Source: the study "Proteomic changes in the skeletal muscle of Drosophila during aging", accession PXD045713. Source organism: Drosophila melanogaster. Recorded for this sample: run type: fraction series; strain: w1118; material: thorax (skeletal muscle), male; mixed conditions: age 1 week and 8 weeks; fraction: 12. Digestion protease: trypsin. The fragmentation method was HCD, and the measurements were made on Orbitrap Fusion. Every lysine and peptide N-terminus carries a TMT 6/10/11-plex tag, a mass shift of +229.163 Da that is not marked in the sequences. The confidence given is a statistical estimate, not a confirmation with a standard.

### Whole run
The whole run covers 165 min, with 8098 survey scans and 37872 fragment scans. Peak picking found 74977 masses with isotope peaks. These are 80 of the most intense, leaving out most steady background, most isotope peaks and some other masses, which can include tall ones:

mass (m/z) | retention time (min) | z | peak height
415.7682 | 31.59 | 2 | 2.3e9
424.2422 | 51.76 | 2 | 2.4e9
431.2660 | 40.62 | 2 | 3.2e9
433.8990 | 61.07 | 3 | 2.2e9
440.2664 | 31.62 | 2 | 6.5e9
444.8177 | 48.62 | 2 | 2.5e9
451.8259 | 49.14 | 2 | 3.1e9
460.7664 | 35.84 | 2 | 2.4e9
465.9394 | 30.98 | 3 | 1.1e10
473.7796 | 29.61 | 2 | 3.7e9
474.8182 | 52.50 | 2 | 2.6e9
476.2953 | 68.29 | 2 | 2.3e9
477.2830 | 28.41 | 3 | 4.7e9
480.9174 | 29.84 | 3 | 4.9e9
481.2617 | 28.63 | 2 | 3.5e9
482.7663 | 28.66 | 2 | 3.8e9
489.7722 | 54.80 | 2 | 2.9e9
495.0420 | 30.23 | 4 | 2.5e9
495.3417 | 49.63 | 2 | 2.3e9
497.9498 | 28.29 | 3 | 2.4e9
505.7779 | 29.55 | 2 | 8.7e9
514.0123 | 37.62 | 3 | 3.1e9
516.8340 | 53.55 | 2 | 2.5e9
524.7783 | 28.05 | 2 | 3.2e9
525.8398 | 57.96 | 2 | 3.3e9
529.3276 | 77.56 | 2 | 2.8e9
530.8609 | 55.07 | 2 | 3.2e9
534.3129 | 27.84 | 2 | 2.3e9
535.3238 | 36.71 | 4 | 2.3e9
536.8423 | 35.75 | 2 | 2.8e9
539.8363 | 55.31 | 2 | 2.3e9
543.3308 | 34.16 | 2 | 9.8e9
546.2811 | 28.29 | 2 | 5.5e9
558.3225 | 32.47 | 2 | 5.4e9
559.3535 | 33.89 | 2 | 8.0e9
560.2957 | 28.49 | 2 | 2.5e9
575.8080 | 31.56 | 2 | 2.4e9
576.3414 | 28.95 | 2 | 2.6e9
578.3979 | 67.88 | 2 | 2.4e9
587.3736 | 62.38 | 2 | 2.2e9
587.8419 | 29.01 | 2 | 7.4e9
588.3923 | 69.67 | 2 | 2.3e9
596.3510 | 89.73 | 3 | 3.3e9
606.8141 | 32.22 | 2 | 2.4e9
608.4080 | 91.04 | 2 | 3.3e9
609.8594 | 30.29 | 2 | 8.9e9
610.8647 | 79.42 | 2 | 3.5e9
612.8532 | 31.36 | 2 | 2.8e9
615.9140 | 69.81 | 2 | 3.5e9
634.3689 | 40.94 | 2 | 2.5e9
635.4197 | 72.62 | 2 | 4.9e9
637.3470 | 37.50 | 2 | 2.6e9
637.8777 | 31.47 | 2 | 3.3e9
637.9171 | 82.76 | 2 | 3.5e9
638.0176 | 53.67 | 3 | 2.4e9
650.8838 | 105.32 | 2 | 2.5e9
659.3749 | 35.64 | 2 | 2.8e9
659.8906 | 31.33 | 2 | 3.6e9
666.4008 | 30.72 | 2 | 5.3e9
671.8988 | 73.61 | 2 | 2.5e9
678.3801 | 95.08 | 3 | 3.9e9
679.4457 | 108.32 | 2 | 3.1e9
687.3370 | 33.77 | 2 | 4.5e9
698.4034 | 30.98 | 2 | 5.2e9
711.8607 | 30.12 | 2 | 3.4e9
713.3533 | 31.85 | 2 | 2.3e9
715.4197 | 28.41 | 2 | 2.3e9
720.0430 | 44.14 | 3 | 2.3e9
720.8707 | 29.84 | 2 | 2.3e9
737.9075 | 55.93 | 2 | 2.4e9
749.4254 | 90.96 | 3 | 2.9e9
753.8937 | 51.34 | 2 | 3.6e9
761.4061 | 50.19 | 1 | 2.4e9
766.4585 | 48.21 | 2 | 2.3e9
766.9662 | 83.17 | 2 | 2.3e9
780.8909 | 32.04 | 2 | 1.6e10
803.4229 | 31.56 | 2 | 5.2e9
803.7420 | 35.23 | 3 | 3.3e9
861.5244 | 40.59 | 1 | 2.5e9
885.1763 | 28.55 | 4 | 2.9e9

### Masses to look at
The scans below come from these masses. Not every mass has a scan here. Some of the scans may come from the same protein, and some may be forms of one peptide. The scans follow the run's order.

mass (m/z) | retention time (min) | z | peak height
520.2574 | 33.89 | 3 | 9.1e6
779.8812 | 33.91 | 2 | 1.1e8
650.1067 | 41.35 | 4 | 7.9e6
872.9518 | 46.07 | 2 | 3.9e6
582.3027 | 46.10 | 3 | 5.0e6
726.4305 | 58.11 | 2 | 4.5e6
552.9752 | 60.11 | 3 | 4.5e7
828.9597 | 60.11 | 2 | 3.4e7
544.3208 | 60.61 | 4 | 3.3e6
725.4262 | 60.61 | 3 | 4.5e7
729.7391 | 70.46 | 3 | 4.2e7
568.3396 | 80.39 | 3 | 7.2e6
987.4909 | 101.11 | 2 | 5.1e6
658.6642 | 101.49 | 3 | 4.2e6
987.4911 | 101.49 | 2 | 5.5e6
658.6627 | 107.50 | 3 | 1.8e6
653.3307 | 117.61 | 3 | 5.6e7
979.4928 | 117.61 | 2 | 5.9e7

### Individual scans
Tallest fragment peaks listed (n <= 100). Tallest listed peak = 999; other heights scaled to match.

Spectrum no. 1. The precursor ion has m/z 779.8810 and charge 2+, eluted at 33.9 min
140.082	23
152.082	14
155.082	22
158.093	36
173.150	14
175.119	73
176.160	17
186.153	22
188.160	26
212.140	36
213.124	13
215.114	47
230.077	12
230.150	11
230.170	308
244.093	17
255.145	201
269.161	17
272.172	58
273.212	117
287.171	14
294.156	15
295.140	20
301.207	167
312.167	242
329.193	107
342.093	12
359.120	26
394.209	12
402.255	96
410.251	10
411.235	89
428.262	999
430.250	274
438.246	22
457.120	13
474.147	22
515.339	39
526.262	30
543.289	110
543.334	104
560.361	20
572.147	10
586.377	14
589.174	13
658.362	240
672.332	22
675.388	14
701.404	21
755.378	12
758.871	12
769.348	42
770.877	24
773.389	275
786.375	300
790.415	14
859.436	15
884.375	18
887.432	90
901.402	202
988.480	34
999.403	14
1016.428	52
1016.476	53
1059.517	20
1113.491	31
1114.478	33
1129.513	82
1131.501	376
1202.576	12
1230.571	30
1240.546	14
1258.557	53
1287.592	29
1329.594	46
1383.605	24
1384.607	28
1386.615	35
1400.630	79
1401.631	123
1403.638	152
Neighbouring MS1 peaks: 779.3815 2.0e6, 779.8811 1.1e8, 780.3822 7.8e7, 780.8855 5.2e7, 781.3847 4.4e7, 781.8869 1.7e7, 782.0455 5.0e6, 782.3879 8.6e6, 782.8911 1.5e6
Matched peaks:
ion	m/z
y1 +R	175.119
y2 +P	272.172
y3 +G	329.193
y4 +V	428.262
y5 +D	543.289
y6 +E	672.332
y7 +N	786.375
y8 +D	901.402
y9 +D	1016.428
y10 +L	1129.513
y11 +E	1258.557
b1 +A	301.207
b2 +E	430.250
b3 +L	543.334
b4 +D	658.362
b5 +D	773.389
b6 +N	887.432
b7 +E	1016.476
b8 +D	1131.501
b9 +V	1230.571
b10 +G	1287.592
y1-NH3	158.093
y2-NH3	255.145
y3-NH3	312.167
y4-H2O	410.251
y4-NH3	411.235
y5-NH3	526.262
y7-NH3	769.348
y8-NH3	884.375
y9-NH3	999.403
y11-H2O	1240.546
b5-H2O	755.378
b8-H2O	1113.491
b8-NH3	1114.478
a1	273.212
a2	402.255
a3	515.339
a6	859.436
a7	988.480
a9	1202.576
precursor-H2O++	770.877
int(GP)	155.082
int(DN)	230.077
int(NE)	244.093
int(DNE)	359.120
int(DDNE)	474.147
intact tag	230.170
Candidate: AELDDNEDVGPR
Posterior probability: 99%
Also possible: -
Protein: Uncharacterized protein, isoform H (CG17926, M9NFP8)

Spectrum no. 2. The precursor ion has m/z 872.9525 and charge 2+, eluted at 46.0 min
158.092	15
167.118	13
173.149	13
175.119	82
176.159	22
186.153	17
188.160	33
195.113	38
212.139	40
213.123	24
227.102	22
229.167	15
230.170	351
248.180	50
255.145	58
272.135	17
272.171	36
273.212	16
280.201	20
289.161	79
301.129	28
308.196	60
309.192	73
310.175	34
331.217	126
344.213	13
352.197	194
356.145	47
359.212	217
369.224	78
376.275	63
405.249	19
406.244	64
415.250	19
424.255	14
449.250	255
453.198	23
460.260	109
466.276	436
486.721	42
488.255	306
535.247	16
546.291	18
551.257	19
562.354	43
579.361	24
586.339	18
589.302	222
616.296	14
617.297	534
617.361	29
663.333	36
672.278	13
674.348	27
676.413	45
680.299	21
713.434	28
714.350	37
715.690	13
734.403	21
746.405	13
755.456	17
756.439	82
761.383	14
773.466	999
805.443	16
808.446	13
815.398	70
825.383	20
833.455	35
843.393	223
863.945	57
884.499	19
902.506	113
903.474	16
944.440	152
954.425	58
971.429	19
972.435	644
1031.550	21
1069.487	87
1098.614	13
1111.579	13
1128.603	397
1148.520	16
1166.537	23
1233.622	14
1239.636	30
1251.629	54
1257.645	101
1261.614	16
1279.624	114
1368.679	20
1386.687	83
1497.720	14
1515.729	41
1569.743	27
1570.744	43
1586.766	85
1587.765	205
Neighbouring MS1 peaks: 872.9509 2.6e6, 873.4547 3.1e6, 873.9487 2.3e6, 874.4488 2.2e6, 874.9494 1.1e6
Matched peaks:
ion	m/z
y1 +R	175.119
y2 +P	272.171
y3 +P	369.224
y4 +P	466.276
y5 +L	579.361
y6 +P	676.413
y7 +P	773.466
y8 +E	902.506
y9 +E	1031.550
y10 +P	1128.603
y11 +E	1257.645
y12 +E	1386.687
b1 +E	359.212
b2 +E	488.255
b3 +E	617.297
b4 +P	714.350
b5 +E	843.393
b6 +E	972.435
b7 +P	1069.487
b8 +P	1166.537
b9 +L	1279.624
y1-NH3	158.092
y2-NH3	255.145
y3-NH3	352.197
y4-NH3	449.250
y7-NH3	756.439
y8-H2O	884.499
y10-NH3	1111.579
y11-H2O	1239.636
y12-H2O	1368.679
b5-H2O	825.383
b6-H2O	954.425
b8-H2O	1148.520
b9-H2O	1261.614
a1	331.217
a2	460.260
a3	589.302
a5	815.398
a6	944.440
a9	1251.629
precursor-H2O++	863.945
int(PP-CO)	167.118
int(PP)	195.113
int(EP)	227.102
int(PPL)	308.196
int(EEP)	356.145
int(PPLP)	405.249
int(PEEP)	453.198
int(PEEPPL)	663.333
intact tag	230.170
Candidate: EEEPEEPPLPPPR
Posterior probability: 99%
Also possible: -
Protein: Uncharacterized protein, isoform H (CG17926, M9NFP8)

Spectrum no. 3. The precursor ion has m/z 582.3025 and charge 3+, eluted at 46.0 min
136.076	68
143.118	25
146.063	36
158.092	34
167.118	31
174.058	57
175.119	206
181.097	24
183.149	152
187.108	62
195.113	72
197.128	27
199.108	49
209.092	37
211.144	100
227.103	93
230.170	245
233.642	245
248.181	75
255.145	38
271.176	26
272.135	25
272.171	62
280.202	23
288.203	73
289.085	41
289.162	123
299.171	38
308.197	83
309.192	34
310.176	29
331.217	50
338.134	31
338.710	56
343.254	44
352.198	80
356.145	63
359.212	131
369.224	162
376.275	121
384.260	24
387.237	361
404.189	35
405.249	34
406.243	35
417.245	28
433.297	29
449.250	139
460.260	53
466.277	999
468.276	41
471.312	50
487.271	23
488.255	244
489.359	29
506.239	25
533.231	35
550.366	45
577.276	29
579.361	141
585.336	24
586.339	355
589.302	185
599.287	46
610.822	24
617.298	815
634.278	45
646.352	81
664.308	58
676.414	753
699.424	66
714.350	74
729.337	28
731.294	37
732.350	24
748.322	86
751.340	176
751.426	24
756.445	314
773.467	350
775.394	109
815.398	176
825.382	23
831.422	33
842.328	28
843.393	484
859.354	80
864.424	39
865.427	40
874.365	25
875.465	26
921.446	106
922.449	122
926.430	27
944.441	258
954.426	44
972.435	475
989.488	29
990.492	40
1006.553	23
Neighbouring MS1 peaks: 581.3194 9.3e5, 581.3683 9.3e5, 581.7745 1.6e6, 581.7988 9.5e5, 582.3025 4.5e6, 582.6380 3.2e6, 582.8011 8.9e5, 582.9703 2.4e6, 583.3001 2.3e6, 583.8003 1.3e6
The same neutral mass as scan 2, in a different charge state and at about the same time. Recurring here: scan 2's b6, y1, y2, y3, y4, y5, y6 and y7.
Matched peaks:
ion	m/z
y1 +R	175.119
y2 +P	272.171
y3 +P	369.224
y4 +P	466.277
y4++	233.642
y5 +L	579.361
y6 +P	676.414
y6++	338.710
y7 +P	773.467
y7++	387.237
b1 +E	359.212
b2 +E	488.255
b3 +E	617.298
b4 +P	714.350
b5 +E	843.393
b6 +E	972.435
y1-NH3	158.092
y2-NH3	255.145
y3-NH3	352.198
y4-NH3	449.250
y7-NH3	756.445
b3-H2O	599.287
b5-H2O	825.382
b6-H2O	954.426
a1	331.217
a2	460.260
a3	589.302
a5	815.398
a6	944.441
int(PP-CO)	167.118
int(PL-CO)	183.149
int(PP)	195.113
int(EP-CO)	199.108
int(EP-H2O)	209.092
int(PL)	211.144
int(EP)	227.103
int(PPL)	308.197
int(EEP-H2O)	338.134
int(EEP)	356.145
int(PPLP)	405.249
intact tag	230.170
Candidate: EEEPEEPPLPPPR
Posterior probability: 99%
Also possible: -
Protein: Uncharacterized protein, isoform H (CG17926, M9NFP8)

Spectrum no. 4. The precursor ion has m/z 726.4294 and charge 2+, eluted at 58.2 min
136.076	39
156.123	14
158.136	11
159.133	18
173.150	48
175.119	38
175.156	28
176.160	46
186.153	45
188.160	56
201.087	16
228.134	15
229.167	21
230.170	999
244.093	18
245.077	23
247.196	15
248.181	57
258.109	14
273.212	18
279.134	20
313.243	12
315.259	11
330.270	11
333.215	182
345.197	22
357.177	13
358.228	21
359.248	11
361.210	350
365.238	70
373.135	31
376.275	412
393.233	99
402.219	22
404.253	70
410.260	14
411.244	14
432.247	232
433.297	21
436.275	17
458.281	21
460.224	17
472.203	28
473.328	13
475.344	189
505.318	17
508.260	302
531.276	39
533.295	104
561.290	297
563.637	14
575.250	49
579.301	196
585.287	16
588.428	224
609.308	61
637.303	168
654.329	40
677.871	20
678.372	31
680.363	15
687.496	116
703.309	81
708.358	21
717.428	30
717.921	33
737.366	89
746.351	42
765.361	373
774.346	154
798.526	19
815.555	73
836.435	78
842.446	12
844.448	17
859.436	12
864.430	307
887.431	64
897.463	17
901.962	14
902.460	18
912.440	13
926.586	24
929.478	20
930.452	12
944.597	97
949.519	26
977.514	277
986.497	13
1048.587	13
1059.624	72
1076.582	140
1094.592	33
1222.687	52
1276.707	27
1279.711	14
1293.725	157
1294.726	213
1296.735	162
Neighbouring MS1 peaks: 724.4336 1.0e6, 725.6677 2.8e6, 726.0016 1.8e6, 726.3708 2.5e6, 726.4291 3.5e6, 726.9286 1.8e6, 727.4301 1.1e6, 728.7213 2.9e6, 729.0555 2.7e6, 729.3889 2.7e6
Matched peaks:
ion	m/z
y1 +K	376.275
y2 +V	475.344
y3 +L	588.428
y4 +V	687.496
y5 +Q	815.555
y6 +E	944.597
y7 +D	1059.624
b1 +Y	393.233
b2 +D	508.260
b3 +E	637.303
b4 +Q	765.361
b5 +V	864.430
b6 +L	977.514
b7 +V	1076.582
y1-NH3	359.248
y5-NH3	798.526
y6-H2O	926.586
a1	365.238
a3	609.308
a4	737.366
a5	836.435
a6	949.519
a7	1048.587
precursor-H2O++	717.428
precursor-NH3++	717.921
int(EQV)	357.177
int(DEQ)	373.135
int(DEQV)	472.203
Y immonium	136.076
intact tag	230.170
Candidate: YDEQVLVK
Posterior probability: 99%
Also possible: -
Protein: Uncharacterized protein, isoform H (CG17926, M9NFP8)

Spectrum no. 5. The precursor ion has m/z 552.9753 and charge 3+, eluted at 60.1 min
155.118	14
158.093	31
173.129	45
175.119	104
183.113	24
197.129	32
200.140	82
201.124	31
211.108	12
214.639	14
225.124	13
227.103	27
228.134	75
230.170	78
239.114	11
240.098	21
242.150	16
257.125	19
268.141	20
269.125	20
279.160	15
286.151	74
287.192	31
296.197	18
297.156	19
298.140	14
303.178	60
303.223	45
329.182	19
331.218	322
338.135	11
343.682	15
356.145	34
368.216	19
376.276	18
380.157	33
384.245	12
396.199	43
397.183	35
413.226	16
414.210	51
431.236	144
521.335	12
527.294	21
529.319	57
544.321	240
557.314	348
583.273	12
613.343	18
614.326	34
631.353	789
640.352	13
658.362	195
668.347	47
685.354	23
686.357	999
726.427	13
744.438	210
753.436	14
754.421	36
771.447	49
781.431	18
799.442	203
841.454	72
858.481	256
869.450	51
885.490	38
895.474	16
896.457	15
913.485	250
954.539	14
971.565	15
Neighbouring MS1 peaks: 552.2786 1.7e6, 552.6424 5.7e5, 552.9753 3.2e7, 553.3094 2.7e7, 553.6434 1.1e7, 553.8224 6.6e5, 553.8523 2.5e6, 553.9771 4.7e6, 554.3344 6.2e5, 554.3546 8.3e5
Matched peaks:
ion	m/z
y1 +R	175.119
y2 +Q	303.178
y3 +Q	431.236
y4 +L	544.321
y5 +S	631.353
y6 +I	744.438
y7 +N	858.481
y8 +I	971.565
b1 +T	331.218
b3 +PE	557.314
b4 +E	686.357
b5 +I	799.442
b6 +N	913.485
y1-NH3	158.093
y2-NH3	286.151
y3-H2O	413.226
y3-NH3	414.210
y4-NH3	527.294
y5-H2O	613.343
y5-NH3	614.326
y6-H2O	726.427
y7-NH3	841.454
y8-NH3	954.539
b4-H2O	668.347
b5-H2O	781.431
b6-H2O	895.474
b6-NH3	896.457
a1	303.223
a3	529.319
a4	658.362
a5	771.447
a6	885.490
int(IS-CO)	173.129
int(IS-H2O)	183.113
int(IN-CO)	200.140
int(IS)	201.124
int(PE)	227.103
int(IN)	228.134
int(LQ)	242.150
int(QQ)	257.125
int(SLQ)	329.182
int(PEE-H2O)	338.135
int(PEE)	356.145
int(PEEIN)	583.273
intact tag	230.170
Candidate: TPEEINISLQQR
Posterior probability: 99%
Also possible: -
Protein: LD06965p (CG8192, Q8T0F0)

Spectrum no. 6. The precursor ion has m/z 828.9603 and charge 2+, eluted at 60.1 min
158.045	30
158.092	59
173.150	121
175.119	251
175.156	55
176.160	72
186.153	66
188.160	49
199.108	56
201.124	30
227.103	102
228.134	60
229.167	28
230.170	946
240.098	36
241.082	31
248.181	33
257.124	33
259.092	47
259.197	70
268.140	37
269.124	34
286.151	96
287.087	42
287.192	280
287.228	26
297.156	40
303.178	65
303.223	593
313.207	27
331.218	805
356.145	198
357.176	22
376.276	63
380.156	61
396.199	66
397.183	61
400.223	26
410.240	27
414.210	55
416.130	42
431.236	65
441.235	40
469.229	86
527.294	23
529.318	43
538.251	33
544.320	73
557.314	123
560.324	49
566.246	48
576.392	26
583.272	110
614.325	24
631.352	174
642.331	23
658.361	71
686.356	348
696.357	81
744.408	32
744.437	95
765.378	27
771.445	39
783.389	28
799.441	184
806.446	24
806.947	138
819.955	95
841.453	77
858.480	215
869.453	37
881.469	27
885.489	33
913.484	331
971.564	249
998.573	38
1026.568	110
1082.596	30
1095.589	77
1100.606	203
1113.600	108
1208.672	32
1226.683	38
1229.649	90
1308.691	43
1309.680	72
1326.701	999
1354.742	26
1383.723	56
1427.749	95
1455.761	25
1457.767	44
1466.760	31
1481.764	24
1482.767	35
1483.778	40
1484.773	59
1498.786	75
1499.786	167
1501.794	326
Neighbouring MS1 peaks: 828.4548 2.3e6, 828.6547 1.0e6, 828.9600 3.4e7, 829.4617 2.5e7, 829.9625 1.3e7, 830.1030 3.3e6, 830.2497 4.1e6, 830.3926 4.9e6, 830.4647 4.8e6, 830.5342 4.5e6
Same neutral mass as scan 5, in a different charge state and at about the same time. Recurring here: scan 5's y1, y2, y3, y4, y5, y6, y7 and y8.
Matched peaks:
ion	m/z
y1 +R	175.119
y2 +Q	303.178
y3 +Q	431.236
y4 +L	544.320
y5 +S	631.352
y6 +I	744.437
y7 +N	858.480
y8 +I	971.564
y9 +E	1100.606
y10 +E	1229.649
y11 +P	1326.701
b1 +T	331.218
b3 +PE	557.314
b4 +E	686.356
b5 +I	799.441
b6 +N	913.484
b7 +I	1026.568
b8 +S	1113.600
b9 +L	1226.683
b10 +Q	1354.742
y1-NH3	158.092
y2-NH3	286.151
y3-NH3	414.210
y4-NH3	527.294
y5-NH3	614.325
y7-NH3	841.453
y9-H2O	1082.596
y11-H2O	1308.691
y11-NH3	1309.680
b8-H2O	1095.589
b9-H2O	1208.672
a1	303.223
a3	529.318
a4	658.361
a5	771.445
a6	885.489
a7	998.573
precursor-H2O++	819.955
int(PE-CO)	199.108
int(IS)	201.124
int(PE)	227.103
int(IN)	228.134
int(EE-H2O)	241.082
int(QQ)	257.124
int(EE)	259.092
int(PEE)	356.145
int(EIN)	357.176
int(PEEI)	469.229
int(PEEIN)	583.272
int(PEEINI)	696.357
intact tag	230.170
Candidate: TPEEINISLQQR
Posterior probability: 99%
Also possible: -
Protein: LD06965p (CG8192, Q8T0F0)

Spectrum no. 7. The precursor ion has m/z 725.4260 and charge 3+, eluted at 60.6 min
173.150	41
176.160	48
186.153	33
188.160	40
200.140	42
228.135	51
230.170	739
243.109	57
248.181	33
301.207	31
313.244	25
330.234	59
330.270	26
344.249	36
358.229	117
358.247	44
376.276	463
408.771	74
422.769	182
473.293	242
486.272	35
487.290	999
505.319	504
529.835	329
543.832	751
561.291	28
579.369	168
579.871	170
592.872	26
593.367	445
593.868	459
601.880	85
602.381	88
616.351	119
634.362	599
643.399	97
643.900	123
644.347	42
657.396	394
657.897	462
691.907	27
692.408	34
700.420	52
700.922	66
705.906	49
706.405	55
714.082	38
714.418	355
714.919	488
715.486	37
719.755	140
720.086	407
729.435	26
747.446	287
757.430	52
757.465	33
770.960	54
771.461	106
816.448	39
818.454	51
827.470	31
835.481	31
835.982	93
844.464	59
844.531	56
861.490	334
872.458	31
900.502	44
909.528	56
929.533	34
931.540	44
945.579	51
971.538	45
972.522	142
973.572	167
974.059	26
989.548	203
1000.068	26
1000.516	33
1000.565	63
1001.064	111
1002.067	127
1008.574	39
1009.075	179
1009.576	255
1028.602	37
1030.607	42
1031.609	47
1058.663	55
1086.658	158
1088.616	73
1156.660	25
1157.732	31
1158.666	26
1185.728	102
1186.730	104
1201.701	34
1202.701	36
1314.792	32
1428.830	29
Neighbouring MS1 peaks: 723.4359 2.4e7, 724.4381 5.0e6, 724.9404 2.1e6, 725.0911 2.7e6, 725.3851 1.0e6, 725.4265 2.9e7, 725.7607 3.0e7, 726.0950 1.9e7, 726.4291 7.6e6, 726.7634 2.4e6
Matched peaks:
ion	m/z
y1 +K	376.276
y2 +E	505.319
y3 +E	634.362
y4 +L	747.446
y5 +N	861.490
y6 +Q	989.548
y7 +V	1088.616
y8 +L	1201.701
b1 +Q	358.229
b2 +K	715.486
b2++	358.247
b3 +E	844.531
b3++	422.769
b4 +E	973.572
b4++	487.290
b5 +L	1086.658
b5++	543.832
b6 +V	1185.728
b6++	593.367
b7++ +Q	657.396
b8++ +N	714.418
b9++ +L	770.960
b10++ +E	835.481
y3-H2O	616.351
y4-H2O	729.435
y5-NH3	844.464
y6-H2O	971.538
y6-NH3	972.522
y6-H2O++	486.272
b8-NH3++	705.906
a1	330.234
a4	945.579
a5	1058.663
a6	1157.732
precursor-NH3+++	719.755
int(VQ-CO)	200.140
int(VQ)	228.135
int(QN)	243.109
intact tag	230.170
b6++ isotope	593.868
b7++ isotope	657.897
b8-NH3++ isotope	706.405
b8++ isotope	714.919
b6 isotope	1186.730
y8 isotope	1202.701
Candidate: QKEELVQNLEEK
Posterior probability: 99%
Also possible: -
Protein: Restin homolog (CLIP-190, Q9VJE5)

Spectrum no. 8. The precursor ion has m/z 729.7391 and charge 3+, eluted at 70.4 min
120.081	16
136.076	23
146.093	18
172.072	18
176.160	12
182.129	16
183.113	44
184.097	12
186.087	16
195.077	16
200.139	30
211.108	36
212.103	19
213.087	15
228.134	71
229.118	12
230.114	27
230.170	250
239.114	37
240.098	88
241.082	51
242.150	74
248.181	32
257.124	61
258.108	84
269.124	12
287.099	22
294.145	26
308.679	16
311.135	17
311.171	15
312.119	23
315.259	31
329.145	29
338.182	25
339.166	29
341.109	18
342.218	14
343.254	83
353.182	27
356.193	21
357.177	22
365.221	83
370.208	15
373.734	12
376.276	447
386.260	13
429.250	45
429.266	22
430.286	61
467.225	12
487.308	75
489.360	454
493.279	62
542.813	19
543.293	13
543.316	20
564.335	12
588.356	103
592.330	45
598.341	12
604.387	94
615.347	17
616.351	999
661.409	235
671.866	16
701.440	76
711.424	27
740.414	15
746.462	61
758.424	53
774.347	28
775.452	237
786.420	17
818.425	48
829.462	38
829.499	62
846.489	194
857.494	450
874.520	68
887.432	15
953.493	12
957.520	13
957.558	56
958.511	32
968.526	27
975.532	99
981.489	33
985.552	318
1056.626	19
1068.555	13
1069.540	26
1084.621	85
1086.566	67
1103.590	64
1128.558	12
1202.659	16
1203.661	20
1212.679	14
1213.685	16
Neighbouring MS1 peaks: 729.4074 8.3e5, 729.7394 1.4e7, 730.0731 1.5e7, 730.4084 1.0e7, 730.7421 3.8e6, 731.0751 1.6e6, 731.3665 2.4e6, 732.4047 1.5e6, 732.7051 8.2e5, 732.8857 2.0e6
Matched peaks:
ion	m/z
y1 +K	376.276
y2 +I	489.360
y3 +D	604.387
y4 +G	661.409
y5 +N	775.452
y6 +A	846.489
y7 +E	975.532
y8 +Q	1103.590
y9 +V	1202.659
b1 +L	343.254
b2 +S	430.286
b3 +G	487.308
b4 +E	616.351
b6 +LQ	857.494
b7 +Q	985.552
b8 +V	1084.621
b9 +Q	1212.679
y5-NH3	758.424
y6-NH3	829.462
y7-H2O	957.520
y7-NH3	958.511
y8-NH3	1086.566
y8-H2O++	543.293
b4-H2O	598.341
b5-H2O	711.424
b7-NH3	968.526
a1	315.259
a4	588.356
a6	829.499
a7	957.558
a8	1056.626
int(NG)	172.072
int(AN)	186.087
int(QV-CO)	200.139
int(QV)	228.134
int(DI)	229.118
int(QE-CO)	230.114
int(QE-H2O)	240.098
int(LQ)	242.150
int(QQ)	257.124
int(QE)	258.108
int(NGD)	287.099
int(QEA-H2O)	311.135
int(QEA)	329.145
int(VQE-H2O)	339.166
int(QQV)	356.193
int(VQE)	357.177
int(LQQ)	370.208
intact tag	230.170
y9 isotope	1203.661
b9 isotope	1213.685
Candidate: LSGELQQVQEANGDIK
Posterior probability: 99%
Also possible: -
Protein: Restin homolog (CLIP-190, Q9VJE5)

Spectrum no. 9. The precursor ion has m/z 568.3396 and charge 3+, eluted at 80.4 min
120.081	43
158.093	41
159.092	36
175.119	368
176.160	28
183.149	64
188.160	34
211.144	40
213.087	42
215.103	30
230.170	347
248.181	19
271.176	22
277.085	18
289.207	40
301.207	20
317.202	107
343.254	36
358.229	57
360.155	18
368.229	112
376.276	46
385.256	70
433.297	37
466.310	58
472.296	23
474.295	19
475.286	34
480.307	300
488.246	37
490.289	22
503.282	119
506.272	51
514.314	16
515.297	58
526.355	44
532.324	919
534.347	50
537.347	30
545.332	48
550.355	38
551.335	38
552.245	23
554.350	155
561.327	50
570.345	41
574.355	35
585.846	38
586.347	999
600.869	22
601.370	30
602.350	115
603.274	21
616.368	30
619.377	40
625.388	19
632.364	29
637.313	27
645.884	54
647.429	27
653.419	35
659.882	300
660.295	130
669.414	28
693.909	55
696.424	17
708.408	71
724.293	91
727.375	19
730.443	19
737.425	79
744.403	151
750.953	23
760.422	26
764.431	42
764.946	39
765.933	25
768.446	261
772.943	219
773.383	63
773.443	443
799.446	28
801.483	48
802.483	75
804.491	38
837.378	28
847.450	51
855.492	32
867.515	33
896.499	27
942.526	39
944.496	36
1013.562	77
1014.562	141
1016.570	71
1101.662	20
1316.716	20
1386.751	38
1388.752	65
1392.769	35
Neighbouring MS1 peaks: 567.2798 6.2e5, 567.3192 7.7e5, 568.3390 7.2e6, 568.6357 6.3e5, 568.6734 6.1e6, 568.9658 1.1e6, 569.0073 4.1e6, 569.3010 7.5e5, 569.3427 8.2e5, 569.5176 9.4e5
Matched peaks:
ion	m/z
y1 +R	175.119
y3 +PI	385.256
y4 +F	532.324
y6 +PD	744.403
y7 +K	1101.662
y7++	551.335
y8++ +V	600.869
y9++ +W	693.909
b1 +S	317.202
b2 +W	503.282
b3 +V	602.350
b4++ +K	480.307
b6++ +PD	586.347
b7++ +F	659.882
b8++ +P	708.408
b9++ +I	764.946
y1-NH3	158.093
y2-NH3	271.176
y3-NH3	368.229
y4-H2O	514.314
y4-NH3	515.297
y6-NH3	727.375
a1	289.207
a2	475.286
a3	574.355
int(PI-CO)	183.149
int(PI)	211.144
int(PD)	213.087
int(PDF)	360.155
int(KPD)	570.345
int(VKPD)	669.414
F immonium	120.081
W immonium	159.092
intact tag	230.170
y8++ isotope	601.370
Candidate: SWVKPDFPIR
Posterior probability: 99%
Also possible: -
Protein: GM13341p (Dmel\CG2100, Q9VNH2)
Probable second peptide in the scan: AGPVVDVLGDEM(+15.99)TR (3+), giving b2 358.229, y4 552.245, b4 554.350, b5 653.419, y6 724.293, b6 768.446, y7 837.378, b7 867.515

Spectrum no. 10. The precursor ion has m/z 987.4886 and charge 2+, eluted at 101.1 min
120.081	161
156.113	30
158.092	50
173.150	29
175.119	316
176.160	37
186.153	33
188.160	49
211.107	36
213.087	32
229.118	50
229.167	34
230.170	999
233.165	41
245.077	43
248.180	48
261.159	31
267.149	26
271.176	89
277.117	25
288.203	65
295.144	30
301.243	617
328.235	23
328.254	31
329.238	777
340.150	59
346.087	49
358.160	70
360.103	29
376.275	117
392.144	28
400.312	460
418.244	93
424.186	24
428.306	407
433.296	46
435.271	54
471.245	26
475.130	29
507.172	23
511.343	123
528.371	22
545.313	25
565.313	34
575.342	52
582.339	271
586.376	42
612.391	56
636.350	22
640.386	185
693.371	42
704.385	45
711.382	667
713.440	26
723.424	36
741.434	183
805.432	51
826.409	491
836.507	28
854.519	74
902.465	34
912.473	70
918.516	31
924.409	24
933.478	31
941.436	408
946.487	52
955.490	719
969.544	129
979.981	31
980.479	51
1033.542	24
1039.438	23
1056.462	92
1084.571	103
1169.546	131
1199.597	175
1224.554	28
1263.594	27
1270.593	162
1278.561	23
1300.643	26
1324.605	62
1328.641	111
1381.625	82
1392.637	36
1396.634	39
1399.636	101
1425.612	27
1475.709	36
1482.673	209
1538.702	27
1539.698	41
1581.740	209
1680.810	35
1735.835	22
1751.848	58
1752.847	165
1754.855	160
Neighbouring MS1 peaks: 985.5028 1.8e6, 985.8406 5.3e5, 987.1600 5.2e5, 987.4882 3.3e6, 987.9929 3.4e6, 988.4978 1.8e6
Matched peaks:
ion	m/z
y1 +R	175.119
y2 +L	288.203
y3 +F	435.271
y4 +F	582.339
y5 +E	711.382
y6 +D	826.409
y7 +D	941.436
y8 +D	1056.462
y9 +I	1169.546
y10 +T	1270.593
y11 +E	1399.636
b1 +V	329.238
b2 +V	428.306
b3 +M(+15.99)	575.342
b4 +E	704.385
b5 +T	805.432
b6 +I	918.516
b7 +D	1033.542
b9 +DD	1263.594
b10 +E	1392.637
b11 +F	1539.698
y1-NH3	158.092
y2-NH3	271.176
y3-NH3	418.244
y4-NH3	565.313
y5-H2O	693.371
y7-NH3	924.409
y8-NH3	1039.438
y11-H2O	1381.625
y12-CH4SO	1482.673
y13-CH4SO	1581.740
b3-CH4SO	511.343
b4-CH4SO	640.386
b5-CH4SO	741.434
b6-CH4SO	854.519
b7-CH4SO	969.544
b8-CH4SO	1084.571
b9-CH4SO	1199.597
b10-CH4SO	1328.641
b11-CH4SO	1475.709
a1	301.243
a2	400.312
precursor-CH4SO++	955.490
int(ID)	229.118
int(FL-CO)	233.165
int(DE)	245.077
int(FL)	261.159
int(FF-CO)	267.149
int(EF)	277.117
int(FF)	295.144
int(DDD)	346.087
int(DDE)	360.103
int(DEF)	392.144
int(EFF)	424.186
int(DDDE)	475.130
int(DDEF)	507.172
F immonium	120.081
intact tag	230.170
Candidate: VVM(+15.99)ETIDDDEFFLR
Posterior probability: 99%
Also possible: -
Protein: Uncharacterized protein, isoform H (CG17926, M9NFP8)

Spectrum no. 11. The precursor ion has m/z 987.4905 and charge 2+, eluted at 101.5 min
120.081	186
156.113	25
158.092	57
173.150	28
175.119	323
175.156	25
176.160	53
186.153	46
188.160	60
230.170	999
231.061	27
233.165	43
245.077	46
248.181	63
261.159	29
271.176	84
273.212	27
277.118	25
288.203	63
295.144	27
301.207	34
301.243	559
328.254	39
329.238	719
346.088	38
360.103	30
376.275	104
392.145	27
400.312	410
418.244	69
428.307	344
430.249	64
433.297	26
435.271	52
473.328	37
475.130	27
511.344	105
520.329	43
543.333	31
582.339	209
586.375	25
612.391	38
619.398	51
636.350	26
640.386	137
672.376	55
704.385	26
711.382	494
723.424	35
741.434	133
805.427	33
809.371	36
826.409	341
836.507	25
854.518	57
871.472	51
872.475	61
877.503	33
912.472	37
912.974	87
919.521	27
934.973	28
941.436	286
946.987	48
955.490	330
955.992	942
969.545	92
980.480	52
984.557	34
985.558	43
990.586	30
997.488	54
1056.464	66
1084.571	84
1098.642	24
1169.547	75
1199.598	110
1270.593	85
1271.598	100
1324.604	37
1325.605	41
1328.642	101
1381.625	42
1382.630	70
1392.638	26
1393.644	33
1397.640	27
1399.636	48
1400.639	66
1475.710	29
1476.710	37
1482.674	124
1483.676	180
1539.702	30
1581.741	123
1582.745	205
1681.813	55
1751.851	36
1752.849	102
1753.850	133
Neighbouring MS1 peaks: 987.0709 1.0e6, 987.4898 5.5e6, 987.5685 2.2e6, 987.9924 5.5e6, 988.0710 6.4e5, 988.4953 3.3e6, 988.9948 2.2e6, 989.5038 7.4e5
Same precursor as scan 10 and at about the same time. Shared peaks include that scan's y4, y5, y6, y7, y8, y9, y10 and y11.
Matched peaks:
ion	m/z
y1 +R	175.119
y2 +L	288.203
y3 +F	435.271
y4 +F	582.339
y5 +E	711.382
y6 +D	826.409
y7 +D	941.436
y8 +D	1056.464
y9 +I	1169.547
y10 +T	1270.593
y11 +E	1399.636
b1 +V	329.238
b2 +V	428.307
b4 +M(+15.99)E	704.385
b5 +T	805.427
b10	1392.638
b11 +F	1539.702
y1-NH3	158.092
y2-NH3	271.176
y3-NH3	418.244
y11-H2O	1381.625
y12-CH4SO	1482.674
y13-CH4SO	1581.741
b3-CH4SO	511.344
b4-CH4SO	640.386
b5-CH4SO	741.434
b6-CH4SO	854.518
b7-CH4SO	969.545
b8-CH4SO	1084.571
b9-CH4SO	1199.598
b10-CH4SO	1328.642
b11-CH4SO	1475.710
a1	301.243
a2	400.312
precursor-CH4SO++	955.490
int(DD)	231.061
int(FL-CO)	233.165
int(DE)	245.077
int(FL)	261.159
int(EF)	277.118
int(FF)	295.144
int(DDD)	346.088
int(DDE)	360.103
int(DEF)	392.145
int(DDDE)	475.130
F immonium	120.081
intact tag	230.170
y10 isotope	1271.598
y11-H2O isotope	1382.630
b10 isotope	1393.644
y11 isotope	1400.639
b11-CH4SO isotope	1476.710
y12-CH4SO isotope	1483.676
y13-CH4SO isotope	1582.745
Candidate: VVM(+15.99)ETIDDDEFFLR
Posterior probability: 99%
Also possible: -
Protein: Uncharacterized protein, isoform H (CG17926, M9NFP8)

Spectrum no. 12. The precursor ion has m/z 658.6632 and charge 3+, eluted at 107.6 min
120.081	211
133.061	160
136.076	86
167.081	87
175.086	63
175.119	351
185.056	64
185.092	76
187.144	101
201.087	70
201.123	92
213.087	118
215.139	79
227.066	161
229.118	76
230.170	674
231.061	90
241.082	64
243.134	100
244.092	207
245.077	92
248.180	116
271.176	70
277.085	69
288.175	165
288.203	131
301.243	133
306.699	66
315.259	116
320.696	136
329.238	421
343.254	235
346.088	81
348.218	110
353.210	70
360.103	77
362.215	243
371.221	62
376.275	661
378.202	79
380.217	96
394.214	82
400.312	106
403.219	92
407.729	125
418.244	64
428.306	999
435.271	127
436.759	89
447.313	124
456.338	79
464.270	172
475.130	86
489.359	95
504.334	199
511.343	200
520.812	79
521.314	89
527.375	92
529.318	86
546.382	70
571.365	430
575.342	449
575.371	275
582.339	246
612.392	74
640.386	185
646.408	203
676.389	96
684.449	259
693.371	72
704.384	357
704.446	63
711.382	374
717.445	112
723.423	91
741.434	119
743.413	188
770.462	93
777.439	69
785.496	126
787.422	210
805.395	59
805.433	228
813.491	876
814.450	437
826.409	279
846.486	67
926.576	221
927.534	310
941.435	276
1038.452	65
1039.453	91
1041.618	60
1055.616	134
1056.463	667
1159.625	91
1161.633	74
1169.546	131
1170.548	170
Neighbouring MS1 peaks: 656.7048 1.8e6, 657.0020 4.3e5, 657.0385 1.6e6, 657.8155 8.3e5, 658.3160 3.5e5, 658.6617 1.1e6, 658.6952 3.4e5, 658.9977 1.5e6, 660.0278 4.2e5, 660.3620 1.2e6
Same neutral mass as scan 11, in a different charge state, but 6 min later. Shared peaks include that scan's y2, y3, y4, y5, y6, y7, y8 and y9.
Matched peaks:
ion	m/z
y1 +R	175.119
y2 +L	288.203
y3 +F	435.271
y4 +F	582.339
y5 +E	711.382
y6 +D	826.409
y7 +D	941.435
y8 +D	1056.463
y9 +I	1169.546
b1 +V	329.238
b2 +V	428.306
b3 +M(+15.99)	575.342
b4 +E	704.384
b5 +T	805.433
y2-NH3	271.176
y3-NH3	418.244
y5-H2O	693.371
y8-H2O	1038.452
b3-CH4SO	511.343
b4-CH4SO	640.386
b5-CH4SO	741.434
b5-H2O	787.422
a1	301.243
a2	400.312
a4	676.389
a5	777.439
int(DDD)	346.088
int(DDE)	360.103
int(DDDE)	475.130
F immonium	120.081
intact tag	230.170
y9 isotope	1170.548
Candidate: VVM(+15.99)ETIDDDEFFLR
Posterior probability: 99%
Also possible: -
Protein: Uncharacterized protein, isoform H (CG17926, M9NFP8)

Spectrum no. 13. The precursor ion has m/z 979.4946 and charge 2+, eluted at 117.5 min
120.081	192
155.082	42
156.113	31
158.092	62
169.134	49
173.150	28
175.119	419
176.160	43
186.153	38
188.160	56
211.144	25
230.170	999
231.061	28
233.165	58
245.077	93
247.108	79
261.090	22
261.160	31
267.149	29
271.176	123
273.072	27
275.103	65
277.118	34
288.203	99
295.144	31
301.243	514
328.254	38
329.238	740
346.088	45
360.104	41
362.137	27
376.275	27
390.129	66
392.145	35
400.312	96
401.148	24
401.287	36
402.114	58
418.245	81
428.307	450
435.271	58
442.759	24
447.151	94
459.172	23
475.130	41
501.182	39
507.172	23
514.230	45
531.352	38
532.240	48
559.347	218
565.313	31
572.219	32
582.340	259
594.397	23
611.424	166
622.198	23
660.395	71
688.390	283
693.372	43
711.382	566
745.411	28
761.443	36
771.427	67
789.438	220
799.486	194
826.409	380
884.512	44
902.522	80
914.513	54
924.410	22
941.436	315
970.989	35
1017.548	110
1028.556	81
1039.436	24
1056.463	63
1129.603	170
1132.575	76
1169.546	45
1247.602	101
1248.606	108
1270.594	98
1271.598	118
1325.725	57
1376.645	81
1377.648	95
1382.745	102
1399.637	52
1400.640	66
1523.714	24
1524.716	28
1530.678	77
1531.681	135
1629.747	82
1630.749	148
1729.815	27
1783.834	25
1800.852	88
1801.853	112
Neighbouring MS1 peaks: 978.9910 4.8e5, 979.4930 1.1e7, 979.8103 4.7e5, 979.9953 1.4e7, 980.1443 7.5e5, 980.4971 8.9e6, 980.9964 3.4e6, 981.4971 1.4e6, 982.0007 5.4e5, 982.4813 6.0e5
Against scan 10, the neutral mass is about 15.99 Da lighter. Recurring here: that scan's y4, y5, y6, y7, y8, y9, y10 and y11. Moved by the same mass: scan 10's b3 to 559.347, b4 to 688.390, b5 to 789.438, b6 to 902.522, b7 to 1017.548.
Matched peaks:
ion	m/z
y1 +R	175.119
y2 +L	288.203
y3 +F	435.271
y4 +F	582.340
y5 +E	711.382
y6 +D	826.409
y7 +D	941.436
y8 +D	1056.463
y9 +I	1169.546
y10 +T	1270.594
y11 +E	1399.637
y12 +M	1530.678
y13 +V	1629.747
b1 +V	329.238
b2 +V	428.307
b3 +M	559.347
b4 +E	688.390
b5 +T	789.438
b6 +I	902.522
b7 +D	1017.548
b8 +D	1132.575
b9 +D	1247.602
b10 +E	1376.645
b11 +F	1523.714
y1-NH3	158.092
y2-NH3	271.176
y3-NH3	418.245
y4-NH3	565.313
y5-H2O	693.372
y7-NH3	924.410
y8-NH3	1039.436
b5-H2O	771.427
b6-H2O	884.512
a1	301.243
a2	400.312
a3	531.352
a4	660.395
a5	761.443
int(DD)	231.061
int(FL-CO)	233.165
int(DE)	245.077
int(ME)	261.090
int(FL)	261.160
int(FF-CO)	267.149
int(EF)	277.118
int(FF)	295.144
int(DDD)	346.088
int(DDE)	360.104
int(MET)	362.137
int(DEF)	392.145
int(IDDD)	459.172
int(DDDE)	475.130
int(DDEF)	507.172
F immonium	120.081
intact tag	230.170
b9 isotope	1248.606
y10 isotope	1271.598
b10 isotope	1377.648
y11 isotope	1400.640
b11 isotope	1524.716
y12 isotope	1531.681
y13 isotope	1630.749
Candidate: VVMETIDDDEFFLR
Posterior probability: 99%
Also possible: -
Protein: Uncharacterized protein, isoform H (CG17926, M9NFP8)

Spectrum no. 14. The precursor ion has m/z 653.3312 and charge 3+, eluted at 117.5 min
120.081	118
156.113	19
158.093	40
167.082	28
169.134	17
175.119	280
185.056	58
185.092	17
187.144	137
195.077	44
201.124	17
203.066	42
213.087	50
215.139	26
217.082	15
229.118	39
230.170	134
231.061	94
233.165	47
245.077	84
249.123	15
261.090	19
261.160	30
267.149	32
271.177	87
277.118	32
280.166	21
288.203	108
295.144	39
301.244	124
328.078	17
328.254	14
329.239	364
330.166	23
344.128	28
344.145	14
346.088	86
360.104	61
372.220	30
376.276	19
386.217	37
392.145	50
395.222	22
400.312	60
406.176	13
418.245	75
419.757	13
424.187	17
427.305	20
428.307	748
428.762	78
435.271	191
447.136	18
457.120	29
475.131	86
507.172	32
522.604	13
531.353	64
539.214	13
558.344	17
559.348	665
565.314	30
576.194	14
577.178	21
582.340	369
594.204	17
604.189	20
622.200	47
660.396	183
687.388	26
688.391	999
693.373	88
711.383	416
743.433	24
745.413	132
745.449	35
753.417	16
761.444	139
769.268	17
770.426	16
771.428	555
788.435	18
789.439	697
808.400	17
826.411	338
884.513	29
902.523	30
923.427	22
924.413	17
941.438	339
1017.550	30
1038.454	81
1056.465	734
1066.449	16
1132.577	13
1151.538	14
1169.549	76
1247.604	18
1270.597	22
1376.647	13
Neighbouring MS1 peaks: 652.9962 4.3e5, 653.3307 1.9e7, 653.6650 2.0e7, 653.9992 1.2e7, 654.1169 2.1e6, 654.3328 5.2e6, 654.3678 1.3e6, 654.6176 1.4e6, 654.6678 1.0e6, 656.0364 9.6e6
The same neutral mass as scan 13, at another charge and at about the same time. Recurring here: scan 13's y3, y4, y5, y6, y7, y8, y9 and y10.
Matched peaks:
ion	m/z
y1 +R	175.119
y2 +L	288.203
y3 +F	435.271
y4 +F	582.340
y5 +E	711.383
y6 +D	826.411
y7 +D	941.438
y8 +D	1056.465
y9 +I	1169.549
y10 +T	1270.597
b1 +V	329.239
b2 +V	428.307
b3 +M	559.348
b4 +E	688.391
b5 +T	789.439
b6 +I	902.523
b7 +D	1017.550
b8 +D	1132.577
b9 +D	1247.604
b10 +E	1376.647
y1-NH3	158.093
y2-NH3	271.177
y3-NH3	418.245
y4-NH3	565.314
y5-H2O	693.373
y6-H2O	808.400
y7-H2O	923.427
y7-NH3	924.413
y8-H2O	1038.454
y9-H2O	1151.538
b5-H2O	771.428
b6-H2O	884.513
a1	301.244
a2	400.312
a3	531.353
a4	660.396
a5	761.444
int(TI-CO)	187.144
int(ID-CO)	201.124
int(DD-CO)	203.066
int(TI)	215.139
int(DE-CO)	217.082
int(ID)	229.118
int(DD)	231.061
int(FL-CO)	233.165
int(DE)	245.077
int(EF-CO)	249.123
int(ME)	261.090
int(FL)	261.160
int(FF-CO)	267.149
int(EF)	277.118
int(FF)	295.144
int(TID)	330.166
int(IDD)	344.145
int(DDD)	346.088
int(DDE)	360.104
int(DEF)	392.145
int(EFF-H2O)	406.176
int(EFF)	424.187
int(DDDE)	475.131
int(DDEF)	507.172
int(DEFF)	539.214
F immonium	120.081
intact tag	230.170
Candidate: VVMETIDDDEFFLR
Posterior probability: 99%
Also possible: -
Protein: Uncharacterized protein, isoform H (CG17926, M9NFP8)

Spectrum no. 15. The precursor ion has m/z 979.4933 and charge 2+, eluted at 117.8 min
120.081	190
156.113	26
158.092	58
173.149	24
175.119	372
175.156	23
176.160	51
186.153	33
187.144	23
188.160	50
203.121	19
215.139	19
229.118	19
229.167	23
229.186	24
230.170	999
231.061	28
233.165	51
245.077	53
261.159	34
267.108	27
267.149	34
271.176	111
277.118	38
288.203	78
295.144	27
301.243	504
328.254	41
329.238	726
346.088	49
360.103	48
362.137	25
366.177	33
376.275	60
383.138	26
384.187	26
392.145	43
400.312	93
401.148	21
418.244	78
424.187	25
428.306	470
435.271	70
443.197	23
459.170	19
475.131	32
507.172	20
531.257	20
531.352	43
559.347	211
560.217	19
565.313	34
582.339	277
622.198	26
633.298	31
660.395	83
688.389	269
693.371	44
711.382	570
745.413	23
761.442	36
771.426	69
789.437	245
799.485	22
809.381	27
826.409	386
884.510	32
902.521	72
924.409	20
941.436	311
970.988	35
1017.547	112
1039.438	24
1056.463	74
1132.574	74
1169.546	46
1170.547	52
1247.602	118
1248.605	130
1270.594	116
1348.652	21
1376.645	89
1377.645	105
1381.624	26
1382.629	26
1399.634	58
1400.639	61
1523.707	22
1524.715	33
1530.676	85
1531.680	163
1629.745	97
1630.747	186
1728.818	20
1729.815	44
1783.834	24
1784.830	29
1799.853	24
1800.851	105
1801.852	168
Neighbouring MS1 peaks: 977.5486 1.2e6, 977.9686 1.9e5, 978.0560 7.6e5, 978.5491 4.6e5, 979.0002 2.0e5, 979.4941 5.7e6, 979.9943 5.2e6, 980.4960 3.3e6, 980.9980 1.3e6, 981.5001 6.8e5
The same neutral mass as scan 14, at another charge and at about the same time. Recurring here: scan 14's y3, y4, y5, y6, y7, y8, y9 and y10.
Matched peaks:
ion	m/z
y1 +R	175.119
y2 +L	288.203
y3 +F	435.271
y4 +F	582.339
y5 +E	711.382
y6 +D	826.409
y7 +D	941.436
y8 +D	1056.463
y9 +I	1169.546
y10 +T	1270.594
y11 +E	1399.634
y12 +M	1530.676
y13 +V	1629.745
b1 +V	329.238
b2 +V	428.306
b3 +M	559.347
b4 +E	688.389
b5 +T	789.437
b6 +I	902.521
b7 +D	1017.547
b8 +D	1132.574
b9 +D	1247.602
b10 +E	1376.645
b11 +F	1523.707
y1-NH3	158.092
y2-NH3	271.176
y3-NH3	418.244
y4-NH3	565.313
y5-H2O	693.371
y6-NH3	809.381
y7-NH3	924.409
y8-NH3	1039.438
y11-H2O	1381.624
b5-H2O	771.426
b6-H2O	884.510
a1	301.243
a2	400.312
a3	531.352
a4	660.395
a5	761.442
a10	1348.652
int(TI-CO)	187.144
int(TI)	215.139
int(ID)	229.118
int(DD)	231.061
int(FL-CO)	233.165
int(DE)	245.077
int(FL)	261.159
int(FF-CO)	267.149
int(EF)	277.118
int(FF)	295.144
int(DDD)	346.088
int(DDE)	360.103
int(MET)	362.137
int(DEF)	392.145
int(EFF)	424.187
int(IDDD)	459.170
int(DDDE)	475.131
int(DDEF)	507.172
F immonium	120.081
intact tag	230.170
y9 isotope	1170.547
b9 isotope	1248.605
b10 isotope	1377.645
y11-H2O isotope	1382.629
y11 isotope	1400.639
b11 isotope	1524.715
y13 isotope	1630.747
Candidate: VVMETIDDDEFFLR
Posterior probability: 99%
Also possible: -
Protein: Uncharacterized protein, isoform H (CG17926, M9NFP8)

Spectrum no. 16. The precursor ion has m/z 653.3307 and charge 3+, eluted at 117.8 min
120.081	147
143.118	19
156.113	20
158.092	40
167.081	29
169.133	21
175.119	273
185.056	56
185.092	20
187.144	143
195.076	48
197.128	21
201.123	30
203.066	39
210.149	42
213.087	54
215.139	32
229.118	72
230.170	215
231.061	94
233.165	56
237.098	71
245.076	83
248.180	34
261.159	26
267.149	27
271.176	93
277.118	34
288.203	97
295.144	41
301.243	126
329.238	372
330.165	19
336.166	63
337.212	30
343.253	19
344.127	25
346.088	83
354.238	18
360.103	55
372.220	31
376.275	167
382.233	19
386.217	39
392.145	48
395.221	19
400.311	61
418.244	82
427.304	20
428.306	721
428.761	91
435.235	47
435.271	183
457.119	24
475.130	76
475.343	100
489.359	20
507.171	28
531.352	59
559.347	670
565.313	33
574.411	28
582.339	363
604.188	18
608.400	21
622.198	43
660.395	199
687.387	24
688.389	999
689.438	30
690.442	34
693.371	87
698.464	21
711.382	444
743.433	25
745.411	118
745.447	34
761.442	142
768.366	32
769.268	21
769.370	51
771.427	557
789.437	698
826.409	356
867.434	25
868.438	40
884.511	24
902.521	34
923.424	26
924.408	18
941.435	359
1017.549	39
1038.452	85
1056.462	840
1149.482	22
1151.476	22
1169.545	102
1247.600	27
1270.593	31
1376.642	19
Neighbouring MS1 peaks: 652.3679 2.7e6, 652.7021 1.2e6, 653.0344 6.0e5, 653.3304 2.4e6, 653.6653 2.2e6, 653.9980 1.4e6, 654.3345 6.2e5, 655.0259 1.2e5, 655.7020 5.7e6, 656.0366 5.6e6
Same precursor as scan 14 and at about the same time. The peaks in common include scan 14's y3, y4, y5, y6, y7, y8, y9 and y10.
Matched peaks:
ion	m/z
y1 +R	175.119
y2 +L	288.203
y3 +F	435.271
y4 +F	582.339
y5 +E	711.382
y6 +D	826.409
y7 +D	941.435
y8 +D	1056.462
y9 +I	1169.545
y10 +T	1270.593
b1 +V	329.238
b2 +V	428.306
b3 +M	559.347
b4 +E	688.389
b5 +T	789.437
b6 +I	902.521
b7 +D	1017.549
b9 +DD	1247.600
b10 +E	1376.642
y1-NH3	158.092
y2-NH3	271.176
y3-NH3	418.244
y4-NH3	565.313
y5-H2O	693.371
y7-H2O	923.424
y7-NH3	924.408
y8-H2O	1038.452
b5-H2O	771.427
b6-H2O	884.511
a1	301.243
a2	400.311
a3	531.352
a4	660.395
a5	761.442
int(TI-CO)	187.144
int(TI-H2O)	197.128
int(ID-CO)	201.123
int(DD-CO)	203.066
int(TI)	215.139
int(ID)	229.118
int(DD)	231.061
int(FL-CO)	233.165
int(DE)	245.076
int(FL)	261.159
int(FF-CO)	267.149
int(EF)	277.118
int(FF)	295.144
int(TID)	330.165
int(DDD)	346.088
int(DDE)	360.103
int(DEF)	392.145
int(DDDE)	475.130
int(DDEF)	507.171
F immonium	120.081
intact tag	230.170
Candidate: VVMETIDDDEFFLR
Posterior probability: 99%
Also possible: -
Protein: Uncharacterized protein, isoform H (CG17926, M9NFP8)

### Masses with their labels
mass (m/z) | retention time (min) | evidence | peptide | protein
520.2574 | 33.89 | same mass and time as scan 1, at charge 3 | AELDDNEDVGPR | Uncharacterized protein, isoform H (M9NFP8)
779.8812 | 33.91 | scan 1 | AELDDNEDVGPR | Uncharacterized protein, isoform H (M9NFP8)
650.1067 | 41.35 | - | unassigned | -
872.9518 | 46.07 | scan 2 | EEEPEEPPLPPPR | Uncharacterized protein, isoform H (M9NFP8)
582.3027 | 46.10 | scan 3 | EEEPEEPPLPPPR | Uncharacterized protein, isoform H (M9NFP8)
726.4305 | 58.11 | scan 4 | YDEQVLVK | Uncharacterized protein, isoform H (M9NFP8)
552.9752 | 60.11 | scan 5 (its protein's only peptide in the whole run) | TPEEINISLQQR | LD06965p (Q8T0F0) (rests on one peptide)
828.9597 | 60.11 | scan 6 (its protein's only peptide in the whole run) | TPEEINISLQQR | LD06965p (Q8T0F0) (rests on one peptide)
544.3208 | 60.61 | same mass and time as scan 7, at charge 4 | QKEELVQNLEEK | CLIP-190
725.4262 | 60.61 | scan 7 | QKEELVQNLEEK | CLIP-190
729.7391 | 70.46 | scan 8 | LSGELQQVQEANGDIK | CLIP-190
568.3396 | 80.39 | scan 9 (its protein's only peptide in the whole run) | SWVKPDFPIR | GM13341p (Q9VNH2) (rests on one peptide)
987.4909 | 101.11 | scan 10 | VVM(+15.99)ETIDDDEFFLR | Uncharacterized protein, isoform H (M9NFP8)
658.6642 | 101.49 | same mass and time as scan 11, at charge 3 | VVM(+15.99)ETIDDDEFFLR | Uncharacterized protein, isoform H (M9NFP8)
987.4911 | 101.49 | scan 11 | VVM(+15.99)ETIDDDEFFLR | Uncharacterized protein, isoform H (M9NFP8)
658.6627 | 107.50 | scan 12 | VVM(+15.99)ETIDDDEFFLR | Uncharacterized protein, isoform H (M9NFP8)
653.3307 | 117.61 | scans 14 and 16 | VVMETIDDDEFFLR | Uncharacterized protein, isoform H (M9NFP8)
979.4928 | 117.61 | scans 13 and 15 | VVMETIDDDEFFLR | Uncharacterized protein, isoform H (M9NFP8)

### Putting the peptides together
- Scans 1, 2, 3, 4, 10, 11, 12, 13, 14, 15 and 16: 4 peptides of Uncharacterized protein, isoform H (CG17926, M9NFP8). These scans cover residues 443-450, 1321-1334, 1601-1612 and 2180-2192 of its 2540 residues.
- Scans 7 and 8: 2 peptides of Restin homolog (CLIP-190, Q9VJE5). These scans cover residues 1235-1246 and 1299-1314 of its 1690 residues.